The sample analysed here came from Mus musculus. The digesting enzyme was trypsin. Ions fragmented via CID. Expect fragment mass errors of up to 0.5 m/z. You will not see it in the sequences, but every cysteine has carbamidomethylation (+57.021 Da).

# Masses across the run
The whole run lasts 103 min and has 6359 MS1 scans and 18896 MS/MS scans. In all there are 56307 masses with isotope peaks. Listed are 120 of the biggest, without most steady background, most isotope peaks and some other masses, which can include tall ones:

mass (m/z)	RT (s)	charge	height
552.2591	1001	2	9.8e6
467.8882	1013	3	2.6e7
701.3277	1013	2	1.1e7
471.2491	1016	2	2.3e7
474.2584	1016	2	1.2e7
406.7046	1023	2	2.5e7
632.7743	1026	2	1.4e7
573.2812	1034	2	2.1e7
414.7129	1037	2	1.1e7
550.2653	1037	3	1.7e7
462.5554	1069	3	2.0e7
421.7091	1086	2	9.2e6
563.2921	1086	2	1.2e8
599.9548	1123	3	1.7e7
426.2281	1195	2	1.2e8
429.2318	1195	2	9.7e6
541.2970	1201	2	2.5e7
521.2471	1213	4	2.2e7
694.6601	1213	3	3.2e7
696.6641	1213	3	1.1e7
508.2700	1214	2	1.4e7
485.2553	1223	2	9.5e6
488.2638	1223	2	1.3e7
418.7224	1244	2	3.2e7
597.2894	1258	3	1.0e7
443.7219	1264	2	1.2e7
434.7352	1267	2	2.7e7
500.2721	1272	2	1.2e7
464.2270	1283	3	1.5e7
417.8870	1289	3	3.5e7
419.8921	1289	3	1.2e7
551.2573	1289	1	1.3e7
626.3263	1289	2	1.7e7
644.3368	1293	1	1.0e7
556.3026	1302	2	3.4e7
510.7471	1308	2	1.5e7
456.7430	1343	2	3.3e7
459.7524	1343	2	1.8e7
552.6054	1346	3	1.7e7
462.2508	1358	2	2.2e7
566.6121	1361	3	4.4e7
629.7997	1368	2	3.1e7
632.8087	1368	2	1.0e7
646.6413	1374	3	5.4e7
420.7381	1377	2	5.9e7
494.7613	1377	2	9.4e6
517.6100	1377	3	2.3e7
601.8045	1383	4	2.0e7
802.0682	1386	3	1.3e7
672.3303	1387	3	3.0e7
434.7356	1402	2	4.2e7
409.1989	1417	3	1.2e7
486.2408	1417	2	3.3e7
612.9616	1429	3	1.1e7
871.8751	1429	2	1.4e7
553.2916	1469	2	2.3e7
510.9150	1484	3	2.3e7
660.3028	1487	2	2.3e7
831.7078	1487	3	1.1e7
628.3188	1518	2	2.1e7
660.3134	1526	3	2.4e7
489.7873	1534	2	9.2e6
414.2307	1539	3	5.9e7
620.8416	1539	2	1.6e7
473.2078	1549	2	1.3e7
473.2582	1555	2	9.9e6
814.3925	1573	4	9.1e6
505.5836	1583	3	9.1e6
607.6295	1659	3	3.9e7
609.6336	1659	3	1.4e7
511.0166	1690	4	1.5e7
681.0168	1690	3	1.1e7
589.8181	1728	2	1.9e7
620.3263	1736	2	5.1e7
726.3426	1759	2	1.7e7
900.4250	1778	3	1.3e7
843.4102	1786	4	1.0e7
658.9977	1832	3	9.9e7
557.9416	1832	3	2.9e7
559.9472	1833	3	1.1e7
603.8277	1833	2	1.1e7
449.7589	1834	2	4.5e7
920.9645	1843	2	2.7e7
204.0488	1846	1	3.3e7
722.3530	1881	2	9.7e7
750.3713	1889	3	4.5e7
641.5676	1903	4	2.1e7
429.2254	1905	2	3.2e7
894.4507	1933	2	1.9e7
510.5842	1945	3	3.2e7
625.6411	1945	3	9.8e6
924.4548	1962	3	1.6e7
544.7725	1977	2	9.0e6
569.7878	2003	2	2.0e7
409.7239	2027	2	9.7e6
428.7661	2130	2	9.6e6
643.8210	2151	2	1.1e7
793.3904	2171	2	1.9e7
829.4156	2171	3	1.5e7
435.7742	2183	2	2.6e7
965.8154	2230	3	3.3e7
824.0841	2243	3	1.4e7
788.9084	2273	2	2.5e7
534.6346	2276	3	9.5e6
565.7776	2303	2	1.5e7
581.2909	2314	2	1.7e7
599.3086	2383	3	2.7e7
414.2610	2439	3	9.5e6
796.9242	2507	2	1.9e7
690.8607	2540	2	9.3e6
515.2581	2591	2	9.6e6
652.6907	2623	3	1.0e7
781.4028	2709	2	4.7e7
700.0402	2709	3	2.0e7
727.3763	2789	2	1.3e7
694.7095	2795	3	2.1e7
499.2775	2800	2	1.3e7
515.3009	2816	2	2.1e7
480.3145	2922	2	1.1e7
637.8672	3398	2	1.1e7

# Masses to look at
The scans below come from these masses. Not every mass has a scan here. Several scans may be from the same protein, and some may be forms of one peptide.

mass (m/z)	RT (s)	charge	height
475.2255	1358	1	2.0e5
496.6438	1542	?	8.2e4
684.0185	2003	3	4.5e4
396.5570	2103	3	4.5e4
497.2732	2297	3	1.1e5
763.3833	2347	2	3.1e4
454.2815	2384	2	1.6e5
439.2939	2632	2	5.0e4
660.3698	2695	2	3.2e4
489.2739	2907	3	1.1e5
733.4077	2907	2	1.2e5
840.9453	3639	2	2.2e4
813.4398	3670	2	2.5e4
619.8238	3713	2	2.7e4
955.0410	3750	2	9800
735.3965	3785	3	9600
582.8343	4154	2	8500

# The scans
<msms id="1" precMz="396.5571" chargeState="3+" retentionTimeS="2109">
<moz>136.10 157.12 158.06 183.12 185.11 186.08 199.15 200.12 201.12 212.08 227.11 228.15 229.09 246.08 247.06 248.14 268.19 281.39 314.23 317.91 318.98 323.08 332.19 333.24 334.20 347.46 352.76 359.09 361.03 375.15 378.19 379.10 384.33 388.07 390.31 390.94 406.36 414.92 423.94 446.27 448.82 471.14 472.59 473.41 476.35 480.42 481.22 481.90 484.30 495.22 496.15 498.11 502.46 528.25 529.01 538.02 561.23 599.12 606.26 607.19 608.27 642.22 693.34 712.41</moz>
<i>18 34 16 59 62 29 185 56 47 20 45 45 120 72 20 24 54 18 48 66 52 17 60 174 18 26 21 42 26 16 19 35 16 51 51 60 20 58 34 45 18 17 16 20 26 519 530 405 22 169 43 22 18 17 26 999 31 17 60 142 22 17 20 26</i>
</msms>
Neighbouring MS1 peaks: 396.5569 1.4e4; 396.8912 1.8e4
Annotation:
268.19: y2 +DK[+6.0201]
199.15: y3 2+ +E
484.30: y4 +S
712.41: y6 +LD
480.42: y8 2+ +IK[+6.0201]
538.02: y9 2+ +D
229.09: b2 +LD
476.35: b4 +IK[+6.0201]
314.23: a3
Call: LDIK[+6.0201]LDSEDK[+6.0201] [secure]

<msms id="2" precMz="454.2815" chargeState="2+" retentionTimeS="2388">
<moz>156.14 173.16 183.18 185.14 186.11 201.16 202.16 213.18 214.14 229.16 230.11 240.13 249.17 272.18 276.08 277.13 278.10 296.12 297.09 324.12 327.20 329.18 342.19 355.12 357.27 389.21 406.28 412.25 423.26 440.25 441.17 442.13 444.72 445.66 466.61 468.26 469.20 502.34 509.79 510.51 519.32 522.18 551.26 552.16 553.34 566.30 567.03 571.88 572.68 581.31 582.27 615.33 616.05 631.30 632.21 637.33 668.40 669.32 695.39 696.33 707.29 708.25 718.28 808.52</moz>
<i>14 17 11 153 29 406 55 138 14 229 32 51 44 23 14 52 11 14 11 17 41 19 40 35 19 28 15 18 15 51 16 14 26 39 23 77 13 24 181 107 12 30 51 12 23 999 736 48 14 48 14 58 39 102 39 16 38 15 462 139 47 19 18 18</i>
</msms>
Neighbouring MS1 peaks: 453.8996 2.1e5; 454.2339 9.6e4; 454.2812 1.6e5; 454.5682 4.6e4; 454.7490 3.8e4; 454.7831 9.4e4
Annotation:
240.13: y2 +SK[+6.0201]
355.12: y3 +D
468.26: y4 +I
581.31: y5 +L
695.39: y6 +N
213.18: b2 +VI
327.20: b3 +N
440.25: b4 +L
553.34: b5 +I
668.40: b6 +D
185.14: a2
441.17: b4 isotope
469.20: y4 isotope
582.27: y5 isotope
669.32: b6 isotope
696.33: y6 isotope
Call: VINLIDSK[+6.0201] [secure]

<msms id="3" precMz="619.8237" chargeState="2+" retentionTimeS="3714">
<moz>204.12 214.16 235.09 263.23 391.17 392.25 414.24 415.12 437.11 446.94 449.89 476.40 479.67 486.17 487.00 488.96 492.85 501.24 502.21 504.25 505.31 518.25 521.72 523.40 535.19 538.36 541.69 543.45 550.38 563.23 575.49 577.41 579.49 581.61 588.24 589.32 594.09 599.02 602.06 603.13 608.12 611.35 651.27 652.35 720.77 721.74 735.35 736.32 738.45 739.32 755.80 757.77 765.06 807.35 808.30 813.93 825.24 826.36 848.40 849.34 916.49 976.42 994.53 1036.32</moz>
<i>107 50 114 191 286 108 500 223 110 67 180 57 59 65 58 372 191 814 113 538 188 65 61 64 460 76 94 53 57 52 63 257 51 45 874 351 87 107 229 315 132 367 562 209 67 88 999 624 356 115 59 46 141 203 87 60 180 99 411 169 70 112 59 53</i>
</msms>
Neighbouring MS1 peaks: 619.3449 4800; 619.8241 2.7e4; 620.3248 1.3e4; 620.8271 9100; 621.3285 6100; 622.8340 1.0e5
Annotation:
204.12: y2 +GK
414.24: y4 +PL
501.24: y5 +S
588.24: y6 +S
735.35: y7 +F
848.40: y8 +L
976.42: y9 +Q
488.96: y9 2+
391.17: b3 +DFQ
504.25: b4 +L
651.27: b5 +F
738.45: b6 +S
825.24: b7 +S
486.17: b4-H2O
807.35: b7-H2O
235.09: a2
392.25: b3 isotope
502.21: y5 isotope
505.31: b4 isotope
589.32: y6 isotope
652.35: b5 isotope
736.32: y7 isotope
739.32: b6 isotope
826.36: b7 isotope
849.34: y8 isotope
Call: DFQLFSSPLGK [secure]

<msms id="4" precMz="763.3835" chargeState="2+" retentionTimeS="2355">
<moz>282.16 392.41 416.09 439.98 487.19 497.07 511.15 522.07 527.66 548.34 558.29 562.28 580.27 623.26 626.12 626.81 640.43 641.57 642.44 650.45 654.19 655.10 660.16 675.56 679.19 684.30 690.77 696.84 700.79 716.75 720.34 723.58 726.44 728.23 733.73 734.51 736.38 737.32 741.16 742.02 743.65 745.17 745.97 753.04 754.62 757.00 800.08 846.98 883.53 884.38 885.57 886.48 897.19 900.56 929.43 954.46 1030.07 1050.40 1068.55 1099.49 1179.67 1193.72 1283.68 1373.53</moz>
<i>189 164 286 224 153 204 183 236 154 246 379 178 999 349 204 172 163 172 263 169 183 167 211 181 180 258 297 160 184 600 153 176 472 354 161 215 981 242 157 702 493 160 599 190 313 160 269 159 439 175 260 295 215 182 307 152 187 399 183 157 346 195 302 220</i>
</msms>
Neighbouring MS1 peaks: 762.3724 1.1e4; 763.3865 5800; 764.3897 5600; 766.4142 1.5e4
Annotation:
282.16: y2 +EK[+6.0201]
580.27: y5 +AVQ
679.19: y6 +V
736.38: y7 +G
883.53: y8 +F
1283.68: y12
642.44: y12 2+
1373.53: b13
562.28: y5-H2O
511.15: b5-H2O
626.12: b6-NH3
929.43: b9-NH3
1099.49: b11-NH3
754.62: p-H2O 2+
737.32: y7 isotope
884.38: y8 isotope
Call: IEDGNNFGVAVQEK[+6.0201] [secure]

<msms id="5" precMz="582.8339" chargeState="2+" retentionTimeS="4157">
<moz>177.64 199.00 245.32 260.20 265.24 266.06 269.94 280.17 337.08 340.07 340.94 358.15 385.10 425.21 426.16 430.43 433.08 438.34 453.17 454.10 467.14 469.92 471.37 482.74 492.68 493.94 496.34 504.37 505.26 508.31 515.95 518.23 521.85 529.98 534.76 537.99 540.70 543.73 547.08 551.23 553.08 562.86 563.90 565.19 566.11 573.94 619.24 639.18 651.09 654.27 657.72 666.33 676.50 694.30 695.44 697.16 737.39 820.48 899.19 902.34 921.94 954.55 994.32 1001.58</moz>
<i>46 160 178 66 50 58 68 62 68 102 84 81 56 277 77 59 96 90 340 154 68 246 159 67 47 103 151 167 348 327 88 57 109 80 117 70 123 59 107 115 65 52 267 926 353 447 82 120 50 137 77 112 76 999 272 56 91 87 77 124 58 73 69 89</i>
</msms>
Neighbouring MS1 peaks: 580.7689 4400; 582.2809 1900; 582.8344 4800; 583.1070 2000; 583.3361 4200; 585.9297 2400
Annotation:
266.06: y2 +LK[+6.0201]
508.31: y4 +EI
694.30: y5 +W
245.32: b2 +ED
358.15: b3 +L
471.37: b4 +I
676.50: y5-H2O
340.07: b3-H2O
453.17: b4-H2O
573.94: p-H2O 2+
695.44: y5 isotope
Call: EDLIWEILK[+6.0201] [secure]

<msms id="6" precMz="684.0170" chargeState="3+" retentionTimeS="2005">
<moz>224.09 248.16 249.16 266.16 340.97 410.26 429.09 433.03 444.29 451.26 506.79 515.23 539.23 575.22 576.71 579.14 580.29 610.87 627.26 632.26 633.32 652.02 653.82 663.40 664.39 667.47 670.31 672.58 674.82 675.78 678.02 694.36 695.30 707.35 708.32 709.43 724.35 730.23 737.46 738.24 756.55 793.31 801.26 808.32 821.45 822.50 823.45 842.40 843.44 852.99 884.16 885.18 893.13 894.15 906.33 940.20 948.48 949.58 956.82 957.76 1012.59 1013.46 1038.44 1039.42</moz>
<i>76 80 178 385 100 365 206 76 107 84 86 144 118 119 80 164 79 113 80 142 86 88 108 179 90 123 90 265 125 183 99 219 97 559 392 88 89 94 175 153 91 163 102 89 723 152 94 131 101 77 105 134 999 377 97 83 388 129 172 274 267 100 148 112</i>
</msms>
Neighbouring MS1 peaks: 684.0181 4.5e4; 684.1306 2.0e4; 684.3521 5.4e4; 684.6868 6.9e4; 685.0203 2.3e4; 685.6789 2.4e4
Annotation:
224.09: y2 +AK[+6.0201]
410.26: y3 +W
707.35: y6 +PAE
821.45: y7 +N
1012.59: y9 +GK[+6.0201]
506.79: y9 2+
842.40: y15 2+
893.13: y16 2+ +T
266.16: b2 +HQ
694.36: b6
808.32: b7 +N
1038.44: b9 +TE
672.58: b12 2+ +GK[+6.0201]N
756.55: b14 2+ +PA
248.16: b2-H2O
663.40: b12-H2O 2+
539.23: y4 or b10-H2O 2+
695.30: b6 isotope
822.50: y7 isotope
1013.46: y9 isotope
1039.42: b9 isotope
Call: HQTVLDNTEGK[+6.0201]NPAEWAK[+6.0201] [secure]

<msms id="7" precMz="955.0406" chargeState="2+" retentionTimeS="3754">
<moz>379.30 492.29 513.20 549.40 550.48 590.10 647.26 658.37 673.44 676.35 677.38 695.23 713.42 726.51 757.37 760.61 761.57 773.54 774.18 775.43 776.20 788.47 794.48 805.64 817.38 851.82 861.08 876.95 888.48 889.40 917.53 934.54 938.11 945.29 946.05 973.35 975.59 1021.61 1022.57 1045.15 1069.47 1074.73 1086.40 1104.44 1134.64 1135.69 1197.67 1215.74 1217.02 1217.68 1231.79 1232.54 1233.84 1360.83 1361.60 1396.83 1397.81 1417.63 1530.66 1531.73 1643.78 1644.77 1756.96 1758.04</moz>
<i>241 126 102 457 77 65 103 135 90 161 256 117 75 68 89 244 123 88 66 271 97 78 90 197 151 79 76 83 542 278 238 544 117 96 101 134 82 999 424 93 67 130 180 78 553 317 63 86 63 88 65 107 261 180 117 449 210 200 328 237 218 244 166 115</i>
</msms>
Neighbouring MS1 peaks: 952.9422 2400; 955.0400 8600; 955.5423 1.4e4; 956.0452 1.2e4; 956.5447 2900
Annotation:
379.30: y3 +LLK[+6.0201]
492.29: y4 +L
549.40: y5 +G
677.38: y6 +Q
805.64: y7 +Q
934.54: y8 +E
1021.61: y9 +S
1134.64: y10 +L
1233.84: y11 +V
1396.83: y12 +Y
513.20: b5
676.35: b6 +Y
775.43: b7 +V
888.48: b8 +L
975.59: b9 +S
1104.44: b10 +E
1232.54: b11 +Q
1417.63: b13 +QG
1530.66: b14 +L
1643.78: b15 +L
1756.96: b16 +L
788.47: y7-NH3
1215.74: y11-H2O
861.08: y15-H2O 2+
658.37: b6-H2O
757.37: b7-H2O
917.53: y8-NH3 or y16-H2O 2+
946.05: p-H2O 2+
550.48: y5 isotope
889.40: b8 isotope
1022.57: y9 isotope
1135.69: y10 isotope
1397.81: y12 isotope
1531.73: b14 isotope
1644.77: b15 isotope
1758.04: b16 isotope
Call: GIQDVYVLSEQQGLLLK[+6.0201] [secure]

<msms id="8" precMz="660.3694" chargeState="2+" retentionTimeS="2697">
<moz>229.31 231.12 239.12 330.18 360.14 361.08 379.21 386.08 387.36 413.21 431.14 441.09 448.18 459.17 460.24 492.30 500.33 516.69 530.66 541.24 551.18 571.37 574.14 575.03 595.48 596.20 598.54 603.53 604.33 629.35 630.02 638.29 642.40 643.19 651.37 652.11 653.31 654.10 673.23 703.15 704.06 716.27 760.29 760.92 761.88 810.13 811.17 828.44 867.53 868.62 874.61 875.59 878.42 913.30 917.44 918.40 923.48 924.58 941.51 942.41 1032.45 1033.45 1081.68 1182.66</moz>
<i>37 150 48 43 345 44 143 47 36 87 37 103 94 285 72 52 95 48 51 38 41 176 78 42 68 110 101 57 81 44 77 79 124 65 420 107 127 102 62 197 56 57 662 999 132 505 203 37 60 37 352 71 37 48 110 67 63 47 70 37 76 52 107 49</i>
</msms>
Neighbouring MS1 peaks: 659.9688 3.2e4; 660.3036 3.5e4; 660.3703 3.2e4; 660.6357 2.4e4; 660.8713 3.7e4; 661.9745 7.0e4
Annotation:
379.21: y3 +PEK[+6.0201]
492.30: y4 +L
867.53: y7 +FEV
1081.68: y9 +TI
1182.66: y10 +T
239.12: b2 +HT
828.44: b7
941.51: b8 +L
923.48: b8-H2O
651.37: p-H2O 2+
868.62: y7 isotope
924.58: b8-H2O isotope
942.41: b8 isotope
Call: HTTIFEVLPEK[+6.0201] [secure]

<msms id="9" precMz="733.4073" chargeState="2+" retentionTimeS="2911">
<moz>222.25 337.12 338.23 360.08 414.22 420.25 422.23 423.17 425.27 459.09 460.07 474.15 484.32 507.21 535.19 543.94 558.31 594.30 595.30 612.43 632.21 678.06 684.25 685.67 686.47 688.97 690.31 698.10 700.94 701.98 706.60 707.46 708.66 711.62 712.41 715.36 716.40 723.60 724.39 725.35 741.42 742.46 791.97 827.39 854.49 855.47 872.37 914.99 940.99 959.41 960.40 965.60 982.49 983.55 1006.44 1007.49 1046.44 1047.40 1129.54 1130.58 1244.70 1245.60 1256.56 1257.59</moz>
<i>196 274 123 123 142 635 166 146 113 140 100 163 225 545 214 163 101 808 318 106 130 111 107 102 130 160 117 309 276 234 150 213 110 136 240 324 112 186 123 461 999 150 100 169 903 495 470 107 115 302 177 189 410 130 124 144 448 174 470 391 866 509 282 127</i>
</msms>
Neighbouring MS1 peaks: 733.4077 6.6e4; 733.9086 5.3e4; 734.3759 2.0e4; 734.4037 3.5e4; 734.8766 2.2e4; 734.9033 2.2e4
Annotation:
420.25: y4
507.21: y5 +S
594.30: y6 +S
741.42: y7 +F
854.49: y8 +L
982.49: y9 +Q
1129.54: y10 +F
1244.70: y11 +D
222.25: b2 +SK[+6.0201]
337.12: b3 +D
484.32: b4 +F
725.35: b6 +QL
872.37: b7 +F
959.41: b8 +S
1046.44: b9 +S
1256.56: b11 +PL
595.30: y6 isotope
742.46: y7 isotope
855.47: y8 isotope
960.40: b8 isotope
983.55: y9 isotope
1047.40: b9 isotope
1130.58: y10 isotope
1245.60: y11 isotope
1257.59: b11 isotope
Call: SK[+6.0201]DFQLFSSPLGK[+6.0201] [secure]

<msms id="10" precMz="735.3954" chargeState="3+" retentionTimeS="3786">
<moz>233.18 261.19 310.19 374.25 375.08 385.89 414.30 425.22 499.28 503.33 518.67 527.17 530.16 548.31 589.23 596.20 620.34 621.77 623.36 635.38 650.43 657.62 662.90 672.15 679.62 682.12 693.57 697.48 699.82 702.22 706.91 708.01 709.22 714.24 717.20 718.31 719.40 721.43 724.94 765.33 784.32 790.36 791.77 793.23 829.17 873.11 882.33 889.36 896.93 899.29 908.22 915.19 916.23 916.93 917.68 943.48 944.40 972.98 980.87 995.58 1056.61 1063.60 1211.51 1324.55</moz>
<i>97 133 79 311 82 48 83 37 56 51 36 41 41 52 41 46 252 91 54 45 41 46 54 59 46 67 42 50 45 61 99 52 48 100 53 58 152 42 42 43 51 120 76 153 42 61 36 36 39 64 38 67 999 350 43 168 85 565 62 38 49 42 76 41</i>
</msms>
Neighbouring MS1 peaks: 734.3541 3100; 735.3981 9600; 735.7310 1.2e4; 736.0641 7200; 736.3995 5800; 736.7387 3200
Annotation:
620.34: y6
719.40: y7 +V
790.36: y8 +A
1063.60: y10 +SW
657.62: y12 2+ +LH
706.91: y13 2+ +V
829.17: y15 2+ +ED
916.23: y17 2+ +SS
972.98: y18 2+ +I
261.19: b2 +M[+15.9949]L
374.25: b3 +I
548.31: b5 +SS
793.23: b14 2+
530.16: b5-H2O
233.18: a2
375.08: b3 isotope
Call: M[+15.9949]LISSEDVLHSWAVPSLGLK[+6.0201] [probable]

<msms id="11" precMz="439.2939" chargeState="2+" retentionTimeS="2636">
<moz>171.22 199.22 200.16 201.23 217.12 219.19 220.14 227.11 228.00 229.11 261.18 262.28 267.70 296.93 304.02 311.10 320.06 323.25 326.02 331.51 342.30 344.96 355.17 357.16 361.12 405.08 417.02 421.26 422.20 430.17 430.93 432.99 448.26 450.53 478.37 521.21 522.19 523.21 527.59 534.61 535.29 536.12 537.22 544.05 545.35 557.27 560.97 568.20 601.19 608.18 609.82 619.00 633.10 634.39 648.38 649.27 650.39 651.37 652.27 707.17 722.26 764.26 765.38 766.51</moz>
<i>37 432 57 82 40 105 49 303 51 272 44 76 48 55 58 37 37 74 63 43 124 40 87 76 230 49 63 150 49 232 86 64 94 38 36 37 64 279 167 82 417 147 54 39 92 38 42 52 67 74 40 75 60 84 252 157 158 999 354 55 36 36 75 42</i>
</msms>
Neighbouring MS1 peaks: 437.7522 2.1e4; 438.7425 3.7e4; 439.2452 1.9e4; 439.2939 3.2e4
Annotation:
323.25: y3 +GLK[+6.0201]
523.21: y5 +SL
651.37: y6 +Q
227.11: b2 +LL
355.17: b3 +Q
634.39: y6-NH3
199.22: a2
430.17: p-H2O 2+
652.27: y6 isotope
Call: LLQSLGLK[+6.0201] [probable]

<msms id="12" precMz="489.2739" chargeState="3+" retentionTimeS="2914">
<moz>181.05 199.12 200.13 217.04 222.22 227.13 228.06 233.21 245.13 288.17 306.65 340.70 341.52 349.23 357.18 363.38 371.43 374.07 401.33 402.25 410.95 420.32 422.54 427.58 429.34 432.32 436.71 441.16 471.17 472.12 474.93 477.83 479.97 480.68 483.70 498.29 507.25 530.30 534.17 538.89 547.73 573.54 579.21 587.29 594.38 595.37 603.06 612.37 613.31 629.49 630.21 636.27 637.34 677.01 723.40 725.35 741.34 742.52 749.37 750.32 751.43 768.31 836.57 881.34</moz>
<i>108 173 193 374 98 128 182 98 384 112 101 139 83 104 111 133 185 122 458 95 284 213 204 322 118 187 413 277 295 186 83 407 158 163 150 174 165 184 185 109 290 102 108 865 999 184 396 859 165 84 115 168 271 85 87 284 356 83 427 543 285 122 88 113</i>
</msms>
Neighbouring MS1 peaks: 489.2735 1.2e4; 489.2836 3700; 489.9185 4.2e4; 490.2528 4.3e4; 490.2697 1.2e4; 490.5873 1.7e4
The same neutral mass as scan 9, in a different charge state and at about the same time. Shared peaks include that scan's b2, b6, y4, y5, y6 and y7.
Annotation:
420.32: y4
507.25: y5 +S
594.38: y6 +S
741.34: y7 +F
371.43: y7 2+
427.58: y8 2+ +L
222.22: b2 +SK[+6.0201]
612.37: b5 +DFQ
306.65: b5 2+
725.35: b6 +L
363.38: b6 2+
436.71: b7 2+ +F
595.37: y6 isotope
613.31: b5 isotope
742.52: y7 isotope
Call: SK[+6.0201]DFQLFSSPLGK[+6.0201] [secure]

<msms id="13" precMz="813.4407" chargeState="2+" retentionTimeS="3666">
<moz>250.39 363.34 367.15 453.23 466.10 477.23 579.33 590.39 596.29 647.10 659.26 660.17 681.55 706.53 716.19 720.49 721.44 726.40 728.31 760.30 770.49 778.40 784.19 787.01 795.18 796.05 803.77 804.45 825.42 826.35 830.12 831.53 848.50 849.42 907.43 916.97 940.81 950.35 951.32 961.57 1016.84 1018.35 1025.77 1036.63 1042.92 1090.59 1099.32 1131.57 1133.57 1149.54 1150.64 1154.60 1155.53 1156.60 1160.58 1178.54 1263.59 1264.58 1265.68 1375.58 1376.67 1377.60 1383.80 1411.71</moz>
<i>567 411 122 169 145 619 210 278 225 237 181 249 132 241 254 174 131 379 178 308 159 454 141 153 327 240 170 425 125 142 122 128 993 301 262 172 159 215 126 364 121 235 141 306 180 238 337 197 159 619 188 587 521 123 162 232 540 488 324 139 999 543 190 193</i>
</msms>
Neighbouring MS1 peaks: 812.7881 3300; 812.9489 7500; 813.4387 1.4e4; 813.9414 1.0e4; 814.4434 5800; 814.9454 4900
Annotation: no assignments
Call: none found

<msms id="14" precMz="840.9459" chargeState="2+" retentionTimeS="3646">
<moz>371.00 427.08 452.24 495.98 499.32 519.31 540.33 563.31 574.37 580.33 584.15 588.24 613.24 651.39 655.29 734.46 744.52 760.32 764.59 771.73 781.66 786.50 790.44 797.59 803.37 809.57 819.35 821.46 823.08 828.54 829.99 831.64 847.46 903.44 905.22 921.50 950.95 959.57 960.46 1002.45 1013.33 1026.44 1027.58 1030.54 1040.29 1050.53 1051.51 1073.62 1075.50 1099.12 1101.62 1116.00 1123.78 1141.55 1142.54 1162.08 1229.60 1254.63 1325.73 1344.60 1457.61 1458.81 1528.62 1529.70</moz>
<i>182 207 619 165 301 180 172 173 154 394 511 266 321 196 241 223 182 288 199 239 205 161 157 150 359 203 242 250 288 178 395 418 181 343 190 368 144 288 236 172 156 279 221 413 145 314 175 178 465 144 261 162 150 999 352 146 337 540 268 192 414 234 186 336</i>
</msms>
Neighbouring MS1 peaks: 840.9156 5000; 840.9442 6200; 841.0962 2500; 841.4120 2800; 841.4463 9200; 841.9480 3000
Annotation:
452.24: y4
580.33: y5 +Q
651.39: y6 +A
764.59: y7 +L
1026.44: y9 +DM[+15.9949]
1141.55: y10 +D
1254.63: y11 +L
1325.73: y12 +A
540.33: b5
655.29: b6 +D
1030.54: b9 +DM[+15.9949]L
1101.62: b10 +A
1229.60: b11 +Q
1344.60: b12 +D
1457.61: b13 +I
1528.62: b14 +A
563.31: y5-NH3
831.64: p-H2O 2+
1027.58: y9 isotope
1142.54: y10 isotope
1458.81: b13 isotope
Call: LLEALDDM[+15.9949]LAQDIAK[+6.0201] [secure]

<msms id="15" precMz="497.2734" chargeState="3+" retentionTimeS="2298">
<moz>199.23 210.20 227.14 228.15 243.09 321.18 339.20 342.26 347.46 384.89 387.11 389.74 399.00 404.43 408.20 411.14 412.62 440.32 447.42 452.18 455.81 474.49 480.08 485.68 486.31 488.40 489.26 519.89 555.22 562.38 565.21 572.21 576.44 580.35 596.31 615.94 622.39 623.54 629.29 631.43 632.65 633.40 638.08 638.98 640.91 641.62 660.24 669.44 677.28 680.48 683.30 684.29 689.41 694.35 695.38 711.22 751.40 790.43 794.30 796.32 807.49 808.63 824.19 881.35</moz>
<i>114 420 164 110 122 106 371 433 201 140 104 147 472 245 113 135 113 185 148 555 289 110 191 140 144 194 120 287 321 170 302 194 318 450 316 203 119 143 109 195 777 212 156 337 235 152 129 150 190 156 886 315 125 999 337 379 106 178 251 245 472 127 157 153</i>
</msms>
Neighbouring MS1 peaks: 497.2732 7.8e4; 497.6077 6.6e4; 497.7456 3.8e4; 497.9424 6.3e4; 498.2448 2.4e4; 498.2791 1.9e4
Annotation:
210.20: y2 +GK[+6.0201]
339.20: y3 +E
452.18: y4 +L
580.35: y5 +Q
694.35: y6 +N
807.49: y7 +L
404.43: y7 2+
408.20: b4
555.22: b5 +F
683.30: b6 +Q
342.26: b6 2+
796.32: b7 +L
399.00: b7 2+
455.81: b8 2+ +N
519.89: b9 2+ +Q
576.44: b10 2+ +L
321.18: y3-H2O
790.43: y7-NH3
640.91: b11 2+ or y11-H2O 2+
669.44: b12 2+ or y12-H2O 2+
684.29: b6 isotope
695.38: y6 isotope
808.63: y7 isotope
Call: K[+6.0201]GTDFQLNQLEGK[+6.0201] [secure]

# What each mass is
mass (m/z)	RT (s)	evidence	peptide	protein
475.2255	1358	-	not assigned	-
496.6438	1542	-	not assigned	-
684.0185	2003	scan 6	HQTVLDNTEGK[+6.0201]NPAEWAK[+6.0201]	Tf
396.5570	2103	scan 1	LDIK[+6.0201]LDSEDK[+6.0201]	Eef2
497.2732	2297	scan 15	K[+6.0201]GTDFQLNQLEGK[+6.0201]	Tf
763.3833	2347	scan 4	IEDGNNFGVAVQEK[+6.0201]	Psme1
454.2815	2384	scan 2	VINLIDSK[+6.0201]	Aldh3a1
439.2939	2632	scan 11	LLQSLGLK[+6.0201]	Mvp
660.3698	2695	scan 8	HTTIFEVLPEK[+6.0201]	Tf
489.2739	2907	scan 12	SK[+6.0201]DFQLFSSPLGK[+6.0201]	Tf
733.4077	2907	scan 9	SK[+6.0201]DFQLFSSPLGK[+6.0201]	Tf
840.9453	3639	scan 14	LLEALDDM[+15.9949]LAQDIAK[+6.0201]	Ehd2
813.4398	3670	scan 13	not assigned	-
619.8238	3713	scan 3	DFQLFSSPLGK	Tf
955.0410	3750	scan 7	GIQDVYVLSEQQGLLLK[+6.0201]	Mvp
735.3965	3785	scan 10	M[+15.9949]LISSEDVLHSWAVPSLGLK[+6.0201]	Mtco2
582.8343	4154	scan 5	EDLIWEILK[+6.0201]	Tf

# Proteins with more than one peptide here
- Scans 3, 5, 6, 8, 9, 12 and 15: 6 peptides of Serotransferrin (Tf, Q921I1). These scans cover residues 122-134, 226-236, 279-287, 298-310 and 555-572 of its 697 residues.
- Scans 7 and 11: 2 peptides of Major vault protein (Mvp, Q9EQK5). These scans cover residues 319-335 and 821-828 of its 861 residues.